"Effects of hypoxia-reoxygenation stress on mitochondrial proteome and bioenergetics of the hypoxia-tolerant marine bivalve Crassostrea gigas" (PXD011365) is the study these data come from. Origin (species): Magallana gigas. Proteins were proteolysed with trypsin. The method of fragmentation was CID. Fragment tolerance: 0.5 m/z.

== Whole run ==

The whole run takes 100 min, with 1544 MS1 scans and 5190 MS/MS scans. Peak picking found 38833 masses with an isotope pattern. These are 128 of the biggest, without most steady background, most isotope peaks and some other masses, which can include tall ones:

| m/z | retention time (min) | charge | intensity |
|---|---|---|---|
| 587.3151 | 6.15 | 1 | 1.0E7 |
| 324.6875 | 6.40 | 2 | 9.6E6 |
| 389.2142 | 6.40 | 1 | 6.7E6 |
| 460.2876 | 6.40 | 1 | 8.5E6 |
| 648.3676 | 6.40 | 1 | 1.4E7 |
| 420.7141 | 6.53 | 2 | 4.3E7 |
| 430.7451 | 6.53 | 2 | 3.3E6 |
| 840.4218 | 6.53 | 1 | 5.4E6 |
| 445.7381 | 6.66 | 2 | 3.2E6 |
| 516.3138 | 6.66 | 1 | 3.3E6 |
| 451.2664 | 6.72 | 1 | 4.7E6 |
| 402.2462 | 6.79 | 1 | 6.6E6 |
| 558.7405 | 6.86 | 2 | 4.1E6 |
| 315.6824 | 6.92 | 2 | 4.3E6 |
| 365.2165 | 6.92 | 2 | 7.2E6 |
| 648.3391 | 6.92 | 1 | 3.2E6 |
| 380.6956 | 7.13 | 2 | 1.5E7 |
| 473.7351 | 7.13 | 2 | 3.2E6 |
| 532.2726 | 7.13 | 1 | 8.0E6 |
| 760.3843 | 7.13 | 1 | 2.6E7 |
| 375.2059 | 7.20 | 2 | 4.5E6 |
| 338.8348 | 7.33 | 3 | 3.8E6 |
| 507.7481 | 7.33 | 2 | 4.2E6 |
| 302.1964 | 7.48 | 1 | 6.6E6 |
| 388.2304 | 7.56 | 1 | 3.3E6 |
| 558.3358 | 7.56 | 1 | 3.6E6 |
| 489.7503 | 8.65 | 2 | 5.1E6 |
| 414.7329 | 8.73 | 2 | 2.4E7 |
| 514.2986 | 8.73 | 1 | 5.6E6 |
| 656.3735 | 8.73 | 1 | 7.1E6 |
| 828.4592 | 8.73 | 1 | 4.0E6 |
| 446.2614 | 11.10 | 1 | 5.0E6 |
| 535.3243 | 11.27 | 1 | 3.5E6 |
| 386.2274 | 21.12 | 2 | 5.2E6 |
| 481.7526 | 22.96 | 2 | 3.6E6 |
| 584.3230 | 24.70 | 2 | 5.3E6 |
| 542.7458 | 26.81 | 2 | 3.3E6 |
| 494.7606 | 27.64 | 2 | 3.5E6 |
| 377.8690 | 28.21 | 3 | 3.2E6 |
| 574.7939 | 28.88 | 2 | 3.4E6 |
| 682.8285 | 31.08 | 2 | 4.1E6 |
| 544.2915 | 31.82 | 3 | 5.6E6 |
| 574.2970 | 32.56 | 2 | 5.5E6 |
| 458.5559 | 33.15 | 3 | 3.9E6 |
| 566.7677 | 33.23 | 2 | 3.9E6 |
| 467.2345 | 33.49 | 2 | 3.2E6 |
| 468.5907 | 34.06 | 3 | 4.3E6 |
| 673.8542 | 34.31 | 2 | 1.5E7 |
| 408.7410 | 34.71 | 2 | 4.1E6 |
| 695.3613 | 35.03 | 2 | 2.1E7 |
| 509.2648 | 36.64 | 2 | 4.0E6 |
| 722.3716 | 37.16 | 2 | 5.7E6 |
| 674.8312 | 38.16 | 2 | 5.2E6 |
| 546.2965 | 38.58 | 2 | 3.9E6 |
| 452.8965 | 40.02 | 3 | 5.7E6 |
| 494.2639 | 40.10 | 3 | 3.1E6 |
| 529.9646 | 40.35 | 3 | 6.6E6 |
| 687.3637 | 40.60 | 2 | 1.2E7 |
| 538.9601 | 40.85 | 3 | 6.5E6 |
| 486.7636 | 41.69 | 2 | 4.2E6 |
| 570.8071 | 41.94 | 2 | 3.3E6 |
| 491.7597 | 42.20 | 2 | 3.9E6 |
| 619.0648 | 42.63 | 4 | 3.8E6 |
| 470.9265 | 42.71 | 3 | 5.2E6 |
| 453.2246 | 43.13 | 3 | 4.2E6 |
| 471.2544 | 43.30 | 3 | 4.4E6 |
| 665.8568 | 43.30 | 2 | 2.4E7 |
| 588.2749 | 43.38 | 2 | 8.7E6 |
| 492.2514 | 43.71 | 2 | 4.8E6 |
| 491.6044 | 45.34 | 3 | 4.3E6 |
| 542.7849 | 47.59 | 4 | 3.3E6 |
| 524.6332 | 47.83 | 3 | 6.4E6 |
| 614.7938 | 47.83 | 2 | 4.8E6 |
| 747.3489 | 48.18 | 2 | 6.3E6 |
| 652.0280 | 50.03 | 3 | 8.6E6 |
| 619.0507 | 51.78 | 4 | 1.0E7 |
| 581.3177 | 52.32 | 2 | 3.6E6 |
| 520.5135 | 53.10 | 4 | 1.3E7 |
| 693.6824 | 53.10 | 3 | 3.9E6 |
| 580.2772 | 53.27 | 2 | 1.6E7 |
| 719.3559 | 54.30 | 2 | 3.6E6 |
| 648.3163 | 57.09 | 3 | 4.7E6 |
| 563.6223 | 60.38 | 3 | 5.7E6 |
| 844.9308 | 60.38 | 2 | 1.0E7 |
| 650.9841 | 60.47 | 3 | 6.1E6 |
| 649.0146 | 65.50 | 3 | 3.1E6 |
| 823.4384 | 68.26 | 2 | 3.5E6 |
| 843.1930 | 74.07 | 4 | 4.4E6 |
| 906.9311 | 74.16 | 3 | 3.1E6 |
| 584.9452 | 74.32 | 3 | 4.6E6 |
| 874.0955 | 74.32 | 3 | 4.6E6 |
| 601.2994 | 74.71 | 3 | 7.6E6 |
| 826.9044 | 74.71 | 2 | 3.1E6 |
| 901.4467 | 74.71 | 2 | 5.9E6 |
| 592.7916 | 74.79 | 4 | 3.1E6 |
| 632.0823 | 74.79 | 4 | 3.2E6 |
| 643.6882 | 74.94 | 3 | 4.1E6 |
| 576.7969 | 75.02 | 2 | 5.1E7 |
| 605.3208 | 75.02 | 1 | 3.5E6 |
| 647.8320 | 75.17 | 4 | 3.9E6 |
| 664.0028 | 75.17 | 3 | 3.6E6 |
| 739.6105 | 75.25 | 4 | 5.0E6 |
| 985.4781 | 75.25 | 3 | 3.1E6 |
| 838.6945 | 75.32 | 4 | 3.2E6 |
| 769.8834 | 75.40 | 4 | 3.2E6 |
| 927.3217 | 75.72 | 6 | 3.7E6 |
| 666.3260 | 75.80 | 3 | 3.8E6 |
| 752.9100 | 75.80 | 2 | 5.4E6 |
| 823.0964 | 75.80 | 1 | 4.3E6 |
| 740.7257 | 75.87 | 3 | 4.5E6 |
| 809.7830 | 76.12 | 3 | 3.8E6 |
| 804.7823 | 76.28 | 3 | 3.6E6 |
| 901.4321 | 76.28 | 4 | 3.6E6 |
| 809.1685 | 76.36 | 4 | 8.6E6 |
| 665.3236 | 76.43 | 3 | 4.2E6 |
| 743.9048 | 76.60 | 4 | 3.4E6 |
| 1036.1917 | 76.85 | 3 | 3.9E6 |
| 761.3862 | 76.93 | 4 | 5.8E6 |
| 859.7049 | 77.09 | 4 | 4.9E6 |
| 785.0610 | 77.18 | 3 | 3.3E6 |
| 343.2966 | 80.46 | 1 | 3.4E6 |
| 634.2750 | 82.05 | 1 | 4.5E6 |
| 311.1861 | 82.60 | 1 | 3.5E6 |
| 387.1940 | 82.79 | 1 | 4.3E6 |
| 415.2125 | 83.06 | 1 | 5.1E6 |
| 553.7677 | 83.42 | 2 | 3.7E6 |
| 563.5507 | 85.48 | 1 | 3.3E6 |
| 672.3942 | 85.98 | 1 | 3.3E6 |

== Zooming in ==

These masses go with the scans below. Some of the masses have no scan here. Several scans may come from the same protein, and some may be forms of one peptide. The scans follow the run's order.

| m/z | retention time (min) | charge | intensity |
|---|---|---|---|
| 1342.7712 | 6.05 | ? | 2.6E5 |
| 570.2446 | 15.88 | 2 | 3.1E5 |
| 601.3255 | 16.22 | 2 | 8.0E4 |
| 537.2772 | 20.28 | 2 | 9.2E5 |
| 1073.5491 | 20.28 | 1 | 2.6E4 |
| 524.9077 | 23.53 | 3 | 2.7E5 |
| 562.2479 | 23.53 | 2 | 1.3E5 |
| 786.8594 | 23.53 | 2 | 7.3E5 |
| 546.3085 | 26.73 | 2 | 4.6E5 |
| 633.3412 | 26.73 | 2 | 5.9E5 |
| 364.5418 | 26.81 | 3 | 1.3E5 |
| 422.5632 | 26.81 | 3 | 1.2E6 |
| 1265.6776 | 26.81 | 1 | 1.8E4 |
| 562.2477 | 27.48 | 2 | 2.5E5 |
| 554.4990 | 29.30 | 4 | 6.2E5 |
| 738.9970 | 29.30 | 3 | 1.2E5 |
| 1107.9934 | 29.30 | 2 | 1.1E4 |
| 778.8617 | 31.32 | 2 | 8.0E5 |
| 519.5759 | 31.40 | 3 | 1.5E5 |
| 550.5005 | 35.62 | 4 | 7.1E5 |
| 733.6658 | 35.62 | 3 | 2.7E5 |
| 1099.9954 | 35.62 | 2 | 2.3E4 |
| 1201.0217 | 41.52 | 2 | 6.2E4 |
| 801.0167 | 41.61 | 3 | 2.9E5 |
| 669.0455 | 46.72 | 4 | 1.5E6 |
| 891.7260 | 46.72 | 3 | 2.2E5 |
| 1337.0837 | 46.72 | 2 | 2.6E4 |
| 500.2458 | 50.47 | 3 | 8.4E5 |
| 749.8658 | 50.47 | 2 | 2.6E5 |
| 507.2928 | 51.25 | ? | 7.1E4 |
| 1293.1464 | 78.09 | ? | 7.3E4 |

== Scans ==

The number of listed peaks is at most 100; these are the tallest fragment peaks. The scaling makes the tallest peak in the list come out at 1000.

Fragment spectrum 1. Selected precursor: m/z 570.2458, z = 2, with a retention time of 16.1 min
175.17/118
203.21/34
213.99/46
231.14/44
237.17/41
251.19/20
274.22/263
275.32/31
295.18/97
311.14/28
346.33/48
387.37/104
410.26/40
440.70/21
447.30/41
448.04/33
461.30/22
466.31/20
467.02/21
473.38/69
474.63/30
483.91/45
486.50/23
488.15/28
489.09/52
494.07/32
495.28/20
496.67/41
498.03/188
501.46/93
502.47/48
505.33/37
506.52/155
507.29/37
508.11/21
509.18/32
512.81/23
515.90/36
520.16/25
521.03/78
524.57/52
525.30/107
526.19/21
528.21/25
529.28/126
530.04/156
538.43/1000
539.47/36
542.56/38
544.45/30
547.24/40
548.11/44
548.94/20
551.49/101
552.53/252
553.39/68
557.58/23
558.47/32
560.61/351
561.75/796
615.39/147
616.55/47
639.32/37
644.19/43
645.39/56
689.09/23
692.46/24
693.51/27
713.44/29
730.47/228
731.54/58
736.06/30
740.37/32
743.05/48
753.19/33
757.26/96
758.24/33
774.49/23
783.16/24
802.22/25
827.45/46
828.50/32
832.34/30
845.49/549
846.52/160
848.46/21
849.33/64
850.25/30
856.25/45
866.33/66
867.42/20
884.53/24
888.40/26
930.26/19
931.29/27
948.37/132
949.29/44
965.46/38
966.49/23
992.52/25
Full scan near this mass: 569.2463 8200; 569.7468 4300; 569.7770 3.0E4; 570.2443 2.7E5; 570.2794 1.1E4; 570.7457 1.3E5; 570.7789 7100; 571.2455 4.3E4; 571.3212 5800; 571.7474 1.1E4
Annotation: 175.17 = y1 +R, 274.22 = y2 +V, 387.37 = y3 +L, 501.46 = y4 +N, 615.39 = y5 +N, 730.47 = y6 +D, 845.49 = y7 +D, 992.52 = y8 +M(ox), 295.18 = b2 +M(ox)M(ox), 410.26 = b3 +D, 525.30 = b4 +D, 639.32 = b5 +N, 866.33 = b7 +NL, 965.46 = b8 +V, 713.44 = y6-17, 827.45 = y7-18, 848.46 = b7-18, 849.33 = b7-17, 948.37 = b8-17, 526.19 = b4 iso1, 616.55 = y5 iso1, 731.54 = y6 iso1, 846.52 = y7 iso1, 850.25 = b7-17 iso1, 867.42 = b7 iso1, 949.29 = b8-17 iso1, 966.49 = b8 iso1
Rank 1: M(ox)M(ox)DDNNLVR
Probability: 0.99
From: Calcium-transporting ATPase (A0A8W8LZZ6, Magallana gigas)

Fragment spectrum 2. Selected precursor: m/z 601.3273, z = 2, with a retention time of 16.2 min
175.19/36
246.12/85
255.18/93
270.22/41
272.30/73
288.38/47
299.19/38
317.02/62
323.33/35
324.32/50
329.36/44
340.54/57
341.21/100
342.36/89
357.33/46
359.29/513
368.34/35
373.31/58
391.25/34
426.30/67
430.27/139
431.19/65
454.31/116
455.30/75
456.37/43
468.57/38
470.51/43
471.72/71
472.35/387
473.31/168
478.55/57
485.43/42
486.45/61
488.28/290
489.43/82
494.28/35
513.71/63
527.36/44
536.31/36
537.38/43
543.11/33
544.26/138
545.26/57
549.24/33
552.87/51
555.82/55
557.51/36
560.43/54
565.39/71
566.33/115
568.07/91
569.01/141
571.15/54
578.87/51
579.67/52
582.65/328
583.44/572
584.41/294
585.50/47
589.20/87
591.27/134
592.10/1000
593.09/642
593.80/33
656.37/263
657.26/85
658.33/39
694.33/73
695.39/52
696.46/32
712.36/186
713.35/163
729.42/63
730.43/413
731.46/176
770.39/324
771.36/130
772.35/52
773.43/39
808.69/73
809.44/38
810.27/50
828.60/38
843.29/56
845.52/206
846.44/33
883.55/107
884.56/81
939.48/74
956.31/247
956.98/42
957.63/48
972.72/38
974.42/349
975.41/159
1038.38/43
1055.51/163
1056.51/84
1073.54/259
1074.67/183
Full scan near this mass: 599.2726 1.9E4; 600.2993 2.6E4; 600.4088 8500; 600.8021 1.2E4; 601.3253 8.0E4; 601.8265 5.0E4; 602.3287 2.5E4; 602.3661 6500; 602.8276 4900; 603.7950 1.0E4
Annotation: 246.12 = y2 +VK, 359.29 = y3 +I, 473.31 = y4 +N, 730.43 = y6 +QE, 845.52 = y7 +D, 974.42 = y8 +E, 1073.54 = y9 +V, 472.35 = b4, 729.42 = b6 +QE, 843.29 = b7 +N, 1055.51 = b9 +IV, 341.21 = y3-18, 454.31 = b4-18, 939.48 = b8-17, 712.36 = b6-17 or y6-18, 592.10 = p-18^2, 731.46 = y6 iso1, 846.44 = y7 iso1, 975.41 = y8 iso1, 1074.67 = y9 iso1
Rank 1: KVEDQENIVK
Probability: 0.99
From: Calcium-transporting ATPase (A0A8W8LZZ6, Magallana gigas)

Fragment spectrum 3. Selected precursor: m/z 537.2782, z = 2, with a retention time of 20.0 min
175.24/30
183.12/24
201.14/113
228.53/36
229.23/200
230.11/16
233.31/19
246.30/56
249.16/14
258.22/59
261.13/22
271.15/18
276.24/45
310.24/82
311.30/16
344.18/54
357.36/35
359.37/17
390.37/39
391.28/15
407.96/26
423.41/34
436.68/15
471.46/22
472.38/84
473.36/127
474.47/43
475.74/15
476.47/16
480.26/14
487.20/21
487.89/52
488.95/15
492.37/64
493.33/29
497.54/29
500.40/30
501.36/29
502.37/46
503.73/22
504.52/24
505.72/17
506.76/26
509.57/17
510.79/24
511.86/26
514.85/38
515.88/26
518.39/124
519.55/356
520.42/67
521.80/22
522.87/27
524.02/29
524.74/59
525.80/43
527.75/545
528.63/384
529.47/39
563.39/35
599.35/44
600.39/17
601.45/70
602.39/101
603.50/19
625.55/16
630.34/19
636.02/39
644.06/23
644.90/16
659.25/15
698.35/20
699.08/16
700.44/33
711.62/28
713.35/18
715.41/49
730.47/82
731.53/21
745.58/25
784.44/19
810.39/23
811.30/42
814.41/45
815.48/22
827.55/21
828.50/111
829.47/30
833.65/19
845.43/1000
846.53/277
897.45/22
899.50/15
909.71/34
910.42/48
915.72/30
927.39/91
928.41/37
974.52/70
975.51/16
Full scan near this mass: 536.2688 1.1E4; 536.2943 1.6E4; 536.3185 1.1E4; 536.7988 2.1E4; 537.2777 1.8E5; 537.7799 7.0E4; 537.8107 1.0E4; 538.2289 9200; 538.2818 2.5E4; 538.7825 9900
Relative to scan 2, this peptide measures about 128.10 Da lighter. Shared peaks include that scan's y2, y4, y6, y7 and y8. Moved by the same mass: that scan's b4 to 344.18 (b3 here), b6 to 601.45 (b5 here), b7 to 715.41 (b6 here), b9 to 927.39 (b8 here).
Annotation: 246.30 = y2 +VK, 473.36 = y4 +NI, 602.39 = y5 +E, 730.47 = y6 +Q, 845.43 = y7 +D, 974.52 = y8 +E, 229.23 = b2 +VE, 344.18 = b3 +D, 472.38 = b4 +Q, 601.45 = b5 +E, 715.41 = b6 +N, 828.50 = b7 +I, 927.39 = b8 +V, 827.55 = y7-18, 698.35 = b6-17, 810.39 = b7-18, 910.42 = b8-17, 201.14 = a2, 474.47 = y4 iso1, 603.50 = y5 iso1, 731.53 = y6 iso1, 829.47 = b7 iso1, 846.53 = y7 iso1, 928.41 = b8 iso1, 975.51 = y8 iso1
Rank 1: VEDQENIVK
Probability: 0.99
From: Calcium-transporting ATPase (A0A8W8LZZ6, Magallana gigas)

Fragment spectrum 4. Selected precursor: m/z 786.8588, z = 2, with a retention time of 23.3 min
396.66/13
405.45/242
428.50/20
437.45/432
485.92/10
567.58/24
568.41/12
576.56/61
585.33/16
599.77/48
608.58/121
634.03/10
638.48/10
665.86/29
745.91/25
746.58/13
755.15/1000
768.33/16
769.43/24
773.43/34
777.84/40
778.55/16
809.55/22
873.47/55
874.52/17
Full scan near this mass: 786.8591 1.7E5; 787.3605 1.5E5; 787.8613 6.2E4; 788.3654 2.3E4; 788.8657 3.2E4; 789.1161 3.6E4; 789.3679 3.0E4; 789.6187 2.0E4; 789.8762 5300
Annotation: 873.47 = y8, 437.45 = y8^2, 608.58 = y11^2 +QVD, 665.86 = y12^2 +D, 777.84 = p-18^2, 874.52 = y8 iso1
Rank 1: (ac)-AEDQVDGPGM(ox)SRPR
Probability: 0.90
From: Calcium-transporting ATPase (A0A8W8LZZ6, Magallana gigas)

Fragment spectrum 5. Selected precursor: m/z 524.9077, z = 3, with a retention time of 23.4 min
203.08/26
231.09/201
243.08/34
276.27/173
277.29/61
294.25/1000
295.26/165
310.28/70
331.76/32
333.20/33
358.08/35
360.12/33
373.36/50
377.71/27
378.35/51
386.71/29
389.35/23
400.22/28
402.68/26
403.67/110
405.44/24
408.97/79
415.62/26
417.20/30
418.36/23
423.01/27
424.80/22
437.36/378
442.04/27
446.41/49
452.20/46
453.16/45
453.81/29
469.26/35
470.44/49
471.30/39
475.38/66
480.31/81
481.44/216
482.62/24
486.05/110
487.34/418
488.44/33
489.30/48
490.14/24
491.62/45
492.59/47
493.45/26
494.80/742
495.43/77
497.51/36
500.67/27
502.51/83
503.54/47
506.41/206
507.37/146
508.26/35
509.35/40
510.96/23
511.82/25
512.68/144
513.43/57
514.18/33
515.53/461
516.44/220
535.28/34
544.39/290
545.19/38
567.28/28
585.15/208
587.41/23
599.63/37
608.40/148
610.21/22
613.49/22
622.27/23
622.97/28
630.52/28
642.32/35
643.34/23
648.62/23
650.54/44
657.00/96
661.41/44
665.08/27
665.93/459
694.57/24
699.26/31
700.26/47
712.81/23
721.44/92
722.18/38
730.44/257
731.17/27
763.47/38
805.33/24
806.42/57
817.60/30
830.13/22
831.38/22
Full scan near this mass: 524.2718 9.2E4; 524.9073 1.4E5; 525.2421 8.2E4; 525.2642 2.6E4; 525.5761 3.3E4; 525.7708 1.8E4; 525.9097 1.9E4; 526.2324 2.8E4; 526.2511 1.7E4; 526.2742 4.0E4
Same neutral mass as scan 4, at another charge and at about the same time. Shared peaks include scan 4's y8^2, y11^2 and y12^2.
Annotation: 515.53 = y4, 437.36 = y8^2, 494.80 = y9^2 +D, 544.39 = y10^2 +V, 608.40 = y11^2 +Q, 665.93 = y12^2 +D, 730.44 = y13^2 +E, 487.34 = y13^3, 243.08 = b2 +(ac)-AE, 358.08 = b3 +D, 486.05 = b4 +Q, 585.15 = b5 +V, 721.44 = y13-18^2
Rank 1: (ac)-AEDQVDGPGM(ox)SRPR
Probability: 0.99
From: Calcium-transporting ATPase (A0A8W8LZZ6, Magallana gigas)

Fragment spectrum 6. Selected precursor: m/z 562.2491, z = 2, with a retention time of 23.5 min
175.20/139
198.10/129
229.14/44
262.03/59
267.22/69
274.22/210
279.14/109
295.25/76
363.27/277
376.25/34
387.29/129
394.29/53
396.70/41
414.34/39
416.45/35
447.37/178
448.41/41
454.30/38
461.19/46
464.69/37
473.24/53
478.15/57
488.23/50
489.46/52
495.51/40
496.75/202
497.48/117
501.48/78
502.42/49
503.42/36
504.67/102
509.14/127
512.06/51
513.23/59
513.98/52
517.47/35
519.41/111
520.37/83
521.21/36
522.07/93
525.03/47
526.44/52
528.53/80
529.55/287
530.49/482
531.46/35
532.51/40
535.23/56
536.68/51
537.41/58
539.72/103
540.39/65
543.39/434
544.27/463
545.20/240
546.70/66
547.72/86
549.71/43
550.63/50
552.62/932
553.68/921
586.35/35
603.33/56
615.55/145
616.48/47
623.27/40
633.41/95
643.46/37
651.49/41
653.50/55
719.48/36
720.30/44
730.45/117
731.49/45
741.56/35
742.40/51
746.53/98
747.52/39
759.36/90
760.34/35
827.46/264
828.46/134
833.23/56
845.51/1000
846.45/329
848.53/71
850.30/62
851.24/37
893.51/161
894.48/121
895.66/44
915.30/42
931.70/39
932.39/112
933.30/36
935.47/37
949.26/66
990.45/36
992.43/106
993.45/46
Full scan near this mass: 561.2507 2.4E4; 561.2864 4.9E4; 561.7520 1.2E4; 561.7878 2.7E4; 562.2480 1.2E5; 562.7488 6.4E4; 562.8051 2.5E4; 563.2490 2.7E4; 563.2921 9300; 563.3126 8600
Against scan 1, this peptide measures about 15.99 Da lighter. The peaks in common include scan 1's y1, y2, y3, y5, y6, y7 and y8. Moved by the same mass: that scan's b2 to 279.14, b3 to 394.29, b4 to 509.14, b5 to 623.27, b7 to 850.30.
Annotation: 175.20 = y1 +R, 274.22 = y2 +V, 387.29 = y3 +L, 615.55 = y5 +NN, 730.45 = y6 +D, 845.51 = y7 +D, 992.43 = y8 +M(ox), 496.75 = y8^2, 279.14 = b2 +MM(ox), 394.29 = b3 +D, 509.14 = b4 +D, 623.27 = b5 +N, 850.30 = b7 +NL, 827.46 = y7-18, 376.25 = b3-18, 720.30 = b6-17, 932.39 = b8-17, 616.48 = y5 iso1, 731.49 = y6 iso1, 846.45 = y7 iso1, 851.24 = b7 iso1, 933.30 = b8-17 iso1, 993.45 = y8 iso1
Rank 1: MM(ox)DDNNLVR
Probability: 0.98
From: Calcium-transporting ATPase (A0A8W8LZZ6, Magallana gigas)

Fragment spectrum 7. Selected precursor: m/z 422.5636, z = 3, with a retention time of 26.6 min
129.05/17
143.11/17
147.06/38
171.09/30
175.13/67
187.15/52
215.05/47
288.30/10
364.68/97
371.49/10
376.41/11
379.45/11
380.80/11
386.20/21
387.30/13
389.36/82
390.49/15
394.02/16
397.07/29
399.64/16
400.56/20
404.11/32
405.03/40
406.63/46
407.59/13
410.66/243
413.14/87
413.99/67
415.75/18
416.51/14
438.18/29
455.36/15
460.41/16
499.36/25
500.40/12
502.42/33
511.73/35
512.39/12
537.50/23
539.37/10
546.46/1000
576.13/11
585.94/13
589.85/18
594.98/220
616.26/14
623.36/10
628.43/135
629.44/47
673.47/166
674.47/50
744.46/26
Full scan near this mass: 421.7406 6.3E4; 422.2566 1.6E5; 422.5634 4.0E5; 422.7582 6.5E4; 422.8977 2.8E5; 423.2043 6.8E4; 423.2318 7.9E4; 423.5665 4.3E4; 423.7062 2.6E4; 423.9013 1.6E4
Annotation: 546.46 = y9^2, 364.68 = y9^3, 175.13 = b2 +SS
Rank 1: SSPQDKYTLVK
Probability: 0.99
From: Calcium-transporting ATPase (A0A8W8LZZ6, Magallana gigas)

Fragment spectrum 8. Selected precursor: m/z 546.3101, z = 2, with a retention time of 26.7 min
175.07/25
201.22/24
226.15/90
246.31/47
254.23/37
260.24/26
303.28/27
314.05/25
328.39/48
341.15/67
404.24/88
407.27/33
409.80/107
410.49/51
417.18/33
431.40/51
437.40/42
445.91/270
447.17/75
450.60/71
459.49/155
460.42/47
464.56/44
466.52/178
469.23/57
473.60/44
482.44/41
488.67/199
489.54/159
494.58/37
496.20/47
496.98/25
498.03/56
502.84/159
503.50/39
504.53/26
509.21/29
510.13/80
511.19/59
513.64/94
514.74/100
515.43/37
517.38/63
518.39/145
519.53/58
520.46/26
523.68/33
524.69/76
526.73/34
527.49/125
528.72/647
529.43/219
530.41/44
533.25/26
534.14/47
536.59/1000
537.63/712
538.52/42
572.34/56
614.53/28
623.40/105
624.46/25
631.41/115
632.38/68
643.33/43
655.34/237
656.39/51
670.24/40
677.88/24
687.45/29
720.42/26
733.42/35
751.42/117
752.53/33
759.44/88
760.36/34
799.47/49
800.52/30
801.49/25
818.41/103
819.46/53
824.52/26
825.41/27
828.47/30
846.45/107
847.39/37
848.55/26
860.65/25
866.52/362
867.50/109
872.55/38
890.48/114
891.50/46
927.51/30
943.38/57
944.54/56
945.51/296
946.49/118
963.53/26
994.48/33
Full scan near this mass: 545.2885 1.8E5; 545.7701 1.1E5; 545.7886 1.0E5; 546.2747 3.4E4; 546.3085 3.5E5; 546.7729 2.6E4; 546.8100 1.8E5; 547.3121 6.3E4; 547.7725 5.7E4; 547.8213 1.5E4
Annotation: 246.31 = y2 +VK, 623.40 = y5 +YTL, 751.42 = y6 +K, 866.52 = y7 +D, 994.48 = y8 +Q, 226.15 = b2 +PQ, 341.15 = b3 +D, 469.23 = b4 +K, 846.45 = b7 +YTL, 945.51 = b8 +V, 828.47 = b7-18, 927.51 = b8-18, 818.41 = a7, 624.46 = y5 iso1, 752.53 = y6 iso1, 847.39 = b7 iso1, 867.50 = y7 iso1, 946.49 = b8 iso1
Rank 1: PQDKYTLVK
Probability: 0.99
From: Calcium-transporting ATPase (A0A8W8LZZ6, Magallana gigas)

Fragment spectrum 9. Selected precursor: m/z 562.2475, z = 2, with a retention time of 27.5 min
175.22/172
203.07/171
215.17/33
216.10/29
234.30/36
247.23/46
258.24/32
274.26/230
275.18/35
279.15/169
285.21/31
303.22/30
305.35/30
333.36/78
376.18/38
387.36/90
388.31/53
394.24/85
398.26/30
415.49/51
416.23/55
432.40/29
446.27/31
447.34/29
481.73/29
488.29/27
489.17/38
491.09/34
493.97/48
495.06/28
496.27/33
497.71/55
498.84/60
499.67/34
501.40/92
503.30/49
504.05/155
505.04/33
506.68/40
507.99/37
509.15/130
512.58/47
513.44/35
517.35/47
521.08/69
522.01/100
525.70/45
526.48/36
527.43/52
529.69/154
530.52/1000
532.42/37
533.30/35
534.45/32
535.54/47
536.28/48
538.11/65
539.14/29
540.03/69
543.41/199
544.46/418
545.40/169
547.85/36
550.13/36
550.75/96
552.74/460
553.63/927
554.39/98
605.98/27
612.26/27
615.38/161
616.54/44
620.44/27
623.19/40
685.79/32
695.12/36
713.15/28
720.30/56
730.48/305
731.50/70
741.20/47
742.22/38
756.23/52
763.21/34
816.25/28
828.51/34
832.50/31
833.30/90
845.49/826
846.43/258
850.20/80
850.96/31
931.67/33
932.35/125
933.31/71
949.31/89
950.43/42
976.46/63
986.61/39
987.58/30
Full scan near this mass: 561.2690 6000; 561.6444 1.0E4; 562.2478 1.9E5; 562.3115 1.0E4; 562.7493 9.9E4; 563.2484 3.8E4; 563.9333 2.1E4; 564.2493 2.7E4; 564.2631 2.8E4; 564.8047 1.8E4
The same precursor as scan 6, but 4 min later. A modification may sit on another residue here, which would move the fragments between the two sites. Recurring here: scan 6's b4, b5, y1, y2, y3, y5, y6 and y7.
Annotation: 175.22 = y1 +R, 274.26 = y2 +V, 387.36 = y3 +L, 501.40 = y4 +N, 615.38 = y5 +N, 730.48 = y6 +D, 845.49 = y7 +D, 976.46 = y8 +M, 279.15 = b2 +M(ox)M, 394.24 = b3 +D, 509.15 = b4 +D, 623.19 = b5 +N, 949.31 = b8 +NLV, 376.18 = b3-18, 720.30 = b6-17, 833.30 = b7-17, 932.35 = b8-17, 553.63 = p-18^2, 616.54 = y5 iso1, 731.50 = y6 iso1, 846.43 = y7 iso1, 933.31 = b8-17 iso1, 950.43 = b8 iso1
Rank 1: M(ox)MDDNNLVR
Probability: 0.90
Not ruled out: MM(ox)DDNNLVR (prob. 0.05)
From: Calcium-transporting ATPase (A0A8W8LZZ6, Magallana gigas)

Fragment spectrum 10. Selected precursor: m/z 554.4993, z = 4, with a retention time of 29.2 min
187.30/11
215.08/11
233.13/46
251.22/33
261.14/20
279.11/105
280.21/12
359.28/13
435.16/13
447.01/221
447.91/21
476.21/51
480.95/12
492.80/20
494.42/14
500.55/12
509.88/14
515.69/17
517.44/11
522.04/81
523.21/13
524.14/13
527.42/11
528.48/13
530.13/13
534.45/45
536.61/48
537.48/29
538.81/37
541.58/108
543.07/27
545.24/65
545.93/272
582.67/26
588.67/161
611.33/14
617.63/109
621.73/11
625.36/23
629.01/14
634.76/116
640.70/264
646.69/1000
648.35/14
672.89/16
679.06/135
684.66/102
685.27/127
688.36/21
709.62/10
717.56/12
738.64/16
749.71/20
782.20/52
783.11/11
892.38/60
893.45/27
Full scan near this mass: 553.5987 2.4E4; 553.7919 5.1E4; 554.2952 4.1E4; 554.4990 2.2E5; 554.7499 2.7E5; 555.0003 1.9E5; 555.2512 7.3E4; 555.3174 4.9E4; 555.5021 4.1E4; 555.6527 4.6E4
Annotation: 492.80 = y12^3, 782.20 = y13^2 +S, 588.67 = y15^3 +SI, 617.63 = y16^3 +S, 646.69 = y17^3 +S, 279.11 = b2 +YD, 251.22 = a2, 625.36 = a6, 522.04 = b5-18 or y13^3
Rank 1: YDSSSISSM(ox)HSYHSLQNQK
Probability: 0.98
From: Calcium-transporting ATPase (A0A8W8LZZ6, Magallana gigas)

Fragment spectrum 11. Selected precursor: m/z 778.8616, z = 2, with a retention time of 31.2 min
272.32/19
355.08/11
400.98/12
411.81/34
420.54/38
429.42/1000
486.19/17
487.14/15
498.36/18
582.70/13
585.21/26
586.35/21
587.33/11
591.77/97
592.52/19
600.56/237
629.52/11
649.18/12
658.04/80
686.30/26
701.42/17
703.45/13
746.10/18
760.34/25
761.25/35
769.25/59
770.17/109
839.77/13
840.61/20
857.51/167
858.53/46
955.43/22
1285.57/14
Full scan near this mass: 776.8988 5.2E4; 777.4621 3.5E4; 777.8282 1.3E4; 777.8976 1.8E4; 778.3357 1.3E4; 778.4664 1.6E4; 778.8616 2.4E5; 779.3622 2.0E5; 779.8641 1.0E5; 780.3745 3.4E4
Relative to scan 5, the neutral mass is about 15.99 Da lighter. Recurring here: scan 5's b4 and b5. Shifted by that mass, divided by the ion's charge: that scan's y8^2 to 429.42, y11^2 to 600.56, y12^2 to 658.04.
Annotation: 857.51 = y8, 429.42 = y8^2, 600.56 = y11^2 +QVD, 658.04 = y12^2 +D, 486.19 = b4, 585.21 = b5 +V, 1285.57 = b12, 686.30 = y6-17, 955.43 = y9-17, 591.77 = y11-18^2 or y11-17^2, 770.17 = p-18^2, 858.53 = y8 iso1
Rank 1: (ac)-AEDQVDGPGMSRPR
Probability: 0.99
From: Calcium-transporting ATPase (A0A8W8LZZ6, Magallana gigas)

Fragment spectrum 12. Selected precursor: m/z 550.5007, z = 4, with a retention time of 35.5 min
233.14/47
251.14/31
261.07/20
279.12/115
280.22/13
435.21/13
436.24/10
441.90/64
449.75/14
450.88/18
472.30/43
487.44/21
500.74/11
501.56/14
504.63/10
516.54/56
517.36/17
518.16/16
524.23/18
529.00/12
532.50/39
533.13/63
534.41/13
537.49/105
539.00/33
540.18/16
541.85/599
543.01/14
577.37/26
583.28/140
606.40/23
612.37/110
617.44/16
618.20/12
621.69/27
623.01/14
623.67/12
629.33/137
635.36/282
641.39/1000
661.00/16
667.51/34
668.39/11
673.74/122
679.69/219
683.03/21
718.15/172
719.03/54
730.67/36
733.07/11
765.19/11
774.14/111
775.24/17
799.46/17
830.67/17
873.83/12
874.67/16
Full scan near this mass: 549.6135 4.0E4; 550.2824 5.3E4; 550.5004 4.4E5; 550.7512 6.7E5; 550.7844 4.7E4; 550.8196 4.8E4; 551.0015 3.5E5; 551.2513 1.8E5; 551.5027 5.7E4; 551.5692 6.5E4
Against scan 10, this peptide measures about 15.99 Da lighter. The peaks in common include scan 10's b2. Shifted by that mass, divided by the ion's charge: that scan's y12^3 to 487.44, y13^2 to 774.14, y17^3 to 641.39.
Annotation: 621.69 = y10^2, 730.67 = y12^2 +SM, 487.44 = y12^3, 774.14 = y13^2 +S, 516.54 = y13^3, 641.39 = y17^3, 679.69 = y18^3 +D, 279.12 = b2 +YD, 251.14 = a2
Rank 1: YDSSSISSMHSYHSLQNQK
Probability: 0.99
From: Calcium-transporting ATPase (A0A8W8LZZ6, Magallana gigas)

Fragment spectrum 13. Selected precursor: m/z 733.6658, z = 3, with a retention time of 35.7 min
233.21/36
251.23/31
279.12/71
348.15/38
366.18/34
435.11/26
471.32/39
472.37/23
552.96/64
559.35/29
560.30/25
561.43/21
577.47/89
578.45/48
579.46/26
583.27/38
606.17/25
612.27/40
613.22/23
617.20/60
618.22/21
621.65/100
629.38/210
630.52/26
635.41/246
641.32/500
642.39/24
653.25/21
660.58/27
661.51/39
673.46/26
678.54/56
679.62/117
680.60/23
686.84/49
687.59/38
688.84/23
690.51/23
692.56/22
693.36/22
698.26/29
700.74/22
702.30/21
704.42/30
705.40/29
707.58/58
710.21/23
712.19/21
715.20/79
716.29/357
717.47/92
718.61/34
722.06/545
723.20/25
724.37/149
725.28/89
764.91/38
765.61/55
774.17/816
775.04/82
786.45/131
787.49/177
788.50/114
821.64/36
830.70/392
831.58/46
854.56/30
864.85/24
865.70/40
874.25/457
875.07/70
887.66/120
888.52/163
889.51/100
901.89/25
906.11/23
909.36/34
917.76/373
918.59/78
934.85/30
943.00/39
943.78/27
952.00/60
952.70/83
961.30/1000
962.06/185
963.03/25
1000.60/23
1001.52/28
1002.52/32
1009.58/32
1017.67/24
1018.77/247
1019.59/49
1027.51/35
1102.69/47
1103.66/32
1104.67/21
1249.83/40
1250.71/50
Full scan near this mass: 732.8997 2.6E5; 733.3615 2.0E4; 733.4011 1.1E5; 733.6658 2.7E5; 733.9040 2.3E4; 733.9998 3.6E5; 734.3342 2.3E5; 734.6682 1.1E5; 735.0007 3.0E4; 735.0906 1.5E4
The same neutral mass as scan 12, in a different charge state and at about the same time. Shared peaks include that scan's b2, y10^2, y13^2 and y17^3.
Annotation: 854.56 = y7, 621.65 = y10^2 +HSY, 686.84 = y11^2 +M, 774.17 = y13^2 +SS, 830.70 = y14^2 +I, 874.25 = y15^2 +S, 917.76 = y16^2 +S, 961.30 = y17^2 +S, 641.32 = y17^3, 1018.77 = y18^2 +D, 279.12 = b2 +YD, 366.18 = b3 +S, 653.25 = b6 +SSI, 348.15 = b3-18
Rank 1: YDSSSISSMHSYHSLQNQK
Probability: 0.99
From: Calcium-transporting ATPase (A0A8W8LZZ6, Magallana gigas)

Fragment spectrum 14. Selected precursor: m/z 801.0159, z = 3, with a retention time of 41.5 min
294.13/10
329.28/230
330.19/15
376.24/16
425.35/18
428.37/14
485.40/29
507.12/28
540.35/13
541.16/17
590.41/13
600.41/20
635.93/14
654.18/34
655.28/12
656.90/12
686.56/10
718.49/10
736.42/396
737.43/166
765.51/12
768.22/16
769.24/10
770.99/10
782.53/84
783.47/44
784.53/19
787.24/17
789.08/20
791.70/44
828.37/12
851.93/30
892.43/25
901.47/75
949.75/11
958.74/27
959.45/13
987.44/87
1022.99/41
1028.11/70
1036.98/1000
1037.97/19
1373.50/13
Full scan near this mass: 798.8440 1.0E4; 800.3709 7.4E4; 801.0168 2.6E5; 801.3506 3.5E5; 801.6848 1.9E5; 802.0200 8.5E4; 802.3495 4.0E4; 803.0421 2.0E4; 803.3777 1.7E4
Annotation: 329.28 = y3 +PGR, 851.93 = b14^2, 901.47 = b15^2 +V, 987.44 = b17^2 +DG, 1036.98 = b18^2 +V, 892.43 = b15-18^2, 1028.11 = b18-18^2
Rank 1: QQEVEEDQEEEAEEVDGVPGR
Probability: 0.90
From: Calcium-transporting ATPase (A0A8W8LZZ6, Magallana gigas)

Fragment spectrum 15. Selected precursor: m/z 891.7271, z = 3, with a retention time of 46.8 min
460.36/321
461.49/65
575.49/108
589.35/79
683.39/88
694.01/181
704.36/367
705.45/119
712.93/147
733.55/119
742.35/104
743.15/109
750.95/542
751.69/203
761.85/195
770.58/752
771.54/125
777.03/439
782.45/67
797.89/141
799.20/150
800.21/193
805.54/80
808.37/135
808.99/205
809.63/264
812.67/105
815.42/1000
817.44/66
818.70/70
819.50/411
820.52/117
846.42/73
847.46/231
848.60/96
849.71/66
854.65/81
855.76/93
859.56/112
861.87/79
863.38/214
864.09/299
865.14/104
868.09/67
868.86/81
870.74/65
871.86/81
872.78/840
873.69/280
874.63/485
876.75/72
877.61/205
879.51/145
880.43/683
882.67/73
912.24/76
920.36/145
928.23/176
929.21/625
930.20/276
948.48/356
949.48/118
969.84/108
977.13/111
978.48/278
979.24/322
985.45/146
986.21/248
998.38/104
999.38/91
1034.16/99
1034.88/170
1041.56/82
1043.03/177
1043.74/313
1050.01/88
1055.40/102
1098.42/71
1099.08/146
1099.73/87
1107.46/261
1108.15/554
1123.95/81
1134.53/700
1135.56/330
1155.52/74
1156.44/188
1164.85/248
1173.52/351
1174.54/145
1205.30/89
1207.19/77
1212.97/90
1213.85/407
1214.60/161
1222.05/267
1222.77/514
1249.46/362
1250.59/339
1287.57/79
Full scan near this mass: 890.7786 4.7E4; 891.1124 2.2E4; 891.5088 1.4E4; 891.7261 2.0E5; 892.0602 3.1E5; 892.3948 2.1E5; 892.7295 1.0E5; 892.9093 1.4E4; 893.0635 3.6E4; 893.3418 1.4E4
Annotation: 460.36 = y4, 575.49 = y5 +D, 704.36 = y6 +E, 819.50 = y7 +D, 948.48 = y8 +E, 1134.53 = y9 +W, 1249.46 = y10 +D, 694.01 = y11^2 +H, 750.95 = y12^2 +N, 808.37 = y13^2 +D, 872.78 = y14^2 +K, 929.21 = y15^2 +I, 978.48 = y16^2 +V, 1043.03 = y17^2 +E, 1164.85 = y19^2 +NE, 777.03 = y19^3, 1222.05 = y20^2 +D, 815.42 = y20^3, 589.35 = b5, 817.44 = b7 +EV, 1173.52 = b10 +IKD, 1287.57 = b11 +N, 712.93 = b12^2 +H, 770.58 = b13^2 +D, 928.23 = b15^2 +WE, 985.45 = b16^2 +D, 1050.01 = b17^2 +E, 863.38 = b14^2 or y14-18^2, 1041.56 = b9-17 or b17-17^2, 1107.46 = b18^2 or y18^2, 461.49 = y4 iso1, 705.45 = y6 iso1, 820.52 = y7 iso1, 949.48 = y8 iso1, 1135.56 = y9 iso1, 1174.54 = b10 iso1, 1250.59 = y10 iso1
Rank 1: TEDNEEVIKDNHDWEDEDSVVR
Probability: 0.99
From: Calcium-transporting ATPase (A0A8W8LZZ6, Magallana gigas)

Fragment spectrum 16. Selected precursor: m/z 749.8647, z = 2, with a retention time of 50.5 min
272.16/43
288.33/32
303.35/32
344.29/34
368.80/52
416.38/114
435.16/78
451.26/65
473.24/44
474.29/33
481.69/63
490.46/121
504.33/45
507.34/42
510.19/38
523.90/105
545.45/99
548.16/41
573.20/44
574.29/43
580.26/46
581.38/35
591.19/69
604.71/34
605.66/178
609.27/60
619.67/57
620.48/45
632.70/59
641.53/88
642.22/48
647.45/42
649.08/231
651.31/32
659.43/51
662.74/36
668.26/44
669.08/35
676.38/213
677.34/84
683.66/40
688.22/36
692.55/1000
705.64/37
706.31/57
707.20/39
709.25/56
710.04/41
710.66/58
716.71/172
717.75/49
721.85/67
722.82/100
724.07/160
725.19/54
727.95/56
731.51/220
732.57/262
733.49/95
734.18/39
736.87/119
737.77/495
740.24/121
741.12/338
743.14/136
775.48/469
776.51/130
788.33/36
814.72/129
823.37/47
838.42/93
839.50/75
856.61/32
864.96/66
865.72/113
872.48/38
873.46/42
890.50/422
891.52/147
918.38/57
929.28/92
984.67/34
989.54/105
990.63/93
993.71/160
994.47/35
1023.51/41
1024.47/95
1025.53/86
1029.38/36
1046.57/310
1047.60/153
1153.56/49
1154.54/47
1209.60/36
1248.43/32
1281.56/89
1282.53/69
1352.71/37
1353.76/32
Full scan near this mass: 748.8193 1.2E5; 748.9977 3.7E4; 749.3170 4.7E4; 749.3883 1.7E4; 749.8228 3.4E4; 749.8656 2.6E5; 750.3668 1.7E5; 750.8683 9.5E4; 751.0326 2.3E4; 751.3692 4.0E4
Annotation: 303.35 = y2 +RK, 416.38 = y3 +L, 545.45 = y4 +E, 676.38 = y5 +M, 775.48 = y6 +V, 890.50 = y7 +D, 989.54 = y8 +V, 1046.57 = y9 +G, 523.90 = y9^2, 1209.60 = y10 +Y, 605.66 = y10^2, 649.08 = y11^2 +S, 692.55 = y12^2 +S, 510.19 = b5, 609.27 = b6 +V, 823.37 = b8 +DV, 1352.71 = b12, 659.43 = y5-17, 872.48 = y7-18, 873.46 = y7-17, 272.16 = b3-18, 435.16 = b4-18, 591.19 = b6-18, 706.31 = b7-18, 741.12 = p-18^2, 677.34 = y5 iso1, 776.51 = y6 iso1, 891.52 = y7 iso1, 1047.60 = y9 iso1, 1353.76 = b12 iso1
Rank 1: DSSYGVDVMELRK
Probability: 0.99
From: Calcium-transporting ATPase (A0A8W8LZZ6, Magallana gigas)

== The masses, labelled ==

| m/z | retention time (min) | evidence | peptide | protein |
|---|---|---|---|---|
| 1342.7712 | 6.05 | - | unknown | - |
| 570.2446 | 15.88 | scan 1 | M(ox)M(ox)DDNNLVR | Calcium-transporting ATPase (A0A8W8LZZ6) |
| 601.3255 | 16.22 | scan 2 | KVEDQENIVK | Calcium-transporting ATPase (A0A8W8LZZ6) |
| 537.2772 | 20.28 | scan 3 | VEDQENIVK | Calcium-transporting ATPase (A0A8W8LZZ6) |
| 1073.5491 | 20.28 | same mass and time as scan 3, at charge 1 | VEDQENIVK | Calcium-transporting ATPase (A0A8W8LZZ6) |
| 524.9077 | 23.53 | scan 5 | (ac)-AEDQVDGPGM(ox)SRPR | Calcium-transporting ATPase (A0A8W8LZZ6) |
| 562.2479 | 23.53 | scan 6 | MM(ox)DDNNLVR | Calcium-transporting ATPase (A0A8W8LZZ6) |
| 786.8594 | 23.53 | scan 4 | (ac)-AEDQVDGPGM(ox)SRPR | Calcium-transporting ATPase (A0A8W8LZZ6) |
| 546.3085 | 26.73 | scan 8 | PQDKYTLVK | Calcium-transporting ATPase (A0A8W8LZZ6) |
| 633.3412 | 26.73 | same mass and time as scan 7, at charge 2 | SSPQDKYTLVK | Calcium-transporting ATPase (A0A8W8LZZ6) |
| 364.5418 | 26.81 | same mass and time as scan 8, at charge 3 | PQDKYTLVK | Calcium-transporting ATPase (A0A8W8LZZ6) |
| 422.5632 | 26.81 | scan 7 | SSPQDKYTLVK | Calcium-transporting ATPase (A0A8W8LZZ6) |
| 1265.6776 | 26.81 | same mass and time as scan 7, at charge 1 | SSPQDKYTLVK | Calcium-transporting ATPase (A0A8W8LZZ6) |
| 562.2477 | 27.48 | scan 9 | M(ox)MDDNNLVR (site uncertain) | Calcium-transporting ATPase (A0A8W8LZZ6) |
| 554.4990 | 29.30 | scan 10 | YDSSSISSM(ox)HSYHSLQNQK | Calcium-transporting ATPase (A0A8W8LZZ6) |
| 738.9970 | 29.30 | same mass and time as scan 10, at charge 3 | YDSSSISSM(ox)HSYHSLQNQK | Calcium-transporting ATPase (A0A8W8LZZ6) |
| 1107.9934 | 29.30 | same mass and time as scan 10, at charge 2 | YDSSSISSM(ox)HSYHSLQNQK | Calcium-transporting ATPase (A0A8W8LZZ6) |
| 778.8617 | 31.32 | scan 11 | (ac)-AEDQVDGPGMSRPR | Calcium-transporting ATPase (A0A8W8LZZ6) |
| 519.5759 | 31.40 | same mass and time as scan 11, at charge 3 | (ac)-AEDQVDGPGMSRPR | Calcium-transporting ATPase (A0A8W8LZZ6) |
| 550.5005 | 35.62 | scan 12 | YDSSSISSMHSYHSLQNQK | Calcium-transporting ATPase (A0A8W8LZZ6) |
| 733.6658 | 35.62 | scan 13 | YDSSSISSMHSYHSLQNQK | Calcium-transporting ATPase (A0A8W8LZZ6) |
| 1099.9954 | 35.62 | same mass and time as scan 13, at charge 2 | YDSSSISSMHSYHSLQNQK | Calcium-transporting ATPase (A0A8W8LZZ6) |
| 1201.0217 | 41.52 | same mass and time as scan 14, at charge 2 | QQEVEEDQEEEAEEVDGVPGR | Calcium-transporting ATPase (A0A8W8LZZ6) |
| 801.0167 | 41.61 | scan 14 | QQEVEEDQEEEAEEVDGVPGR | Calcium-transporting ATPase (A0A8W8LZZ6) |
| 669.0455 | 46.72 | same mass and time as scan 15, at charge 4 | TEDNEEVIKDNHDWEDEDSVVR | Calcium-transporting ATPase (A0A8W8LZZ6) |
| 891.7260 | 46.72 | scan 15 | TEDNEEVIKDNHDWEDEDSVVR | Calcium-transporting ATPase (A0A8W8LZZ6) |
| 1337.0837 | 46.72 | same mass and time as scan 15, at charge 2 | TEDNEEVIKDNHDWEDEDSVVR | Calcium-transporting ATPase (A0A8W8LZZ6) |
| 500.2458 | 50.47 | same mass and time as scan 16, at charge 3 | DSSYGVDVMELRK | Calcium-transporting ATPase (A0A8W8LZZ6) |
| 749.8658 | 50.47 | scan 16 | DSSYGVDVMELRK | Calcium-transporting ATPase (A0A8W8LZZ6) |
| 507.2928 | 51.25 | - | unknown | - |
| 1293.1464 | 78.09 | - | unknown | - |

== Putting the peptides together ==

- Scans 1, 2, 3, 4, 5, 6, 7, 8, 9, 10, 11, 12, 13, 14, 15 and 16: 10 peptides of Calcium-transporting ATPase (A0A8W8LZZ6, Magallana gigas). These scans cover residues 2-28, 465-473, 638-647, 676-697, 793-803, 1103-1123 and 1154-1172 of its 1198 residues.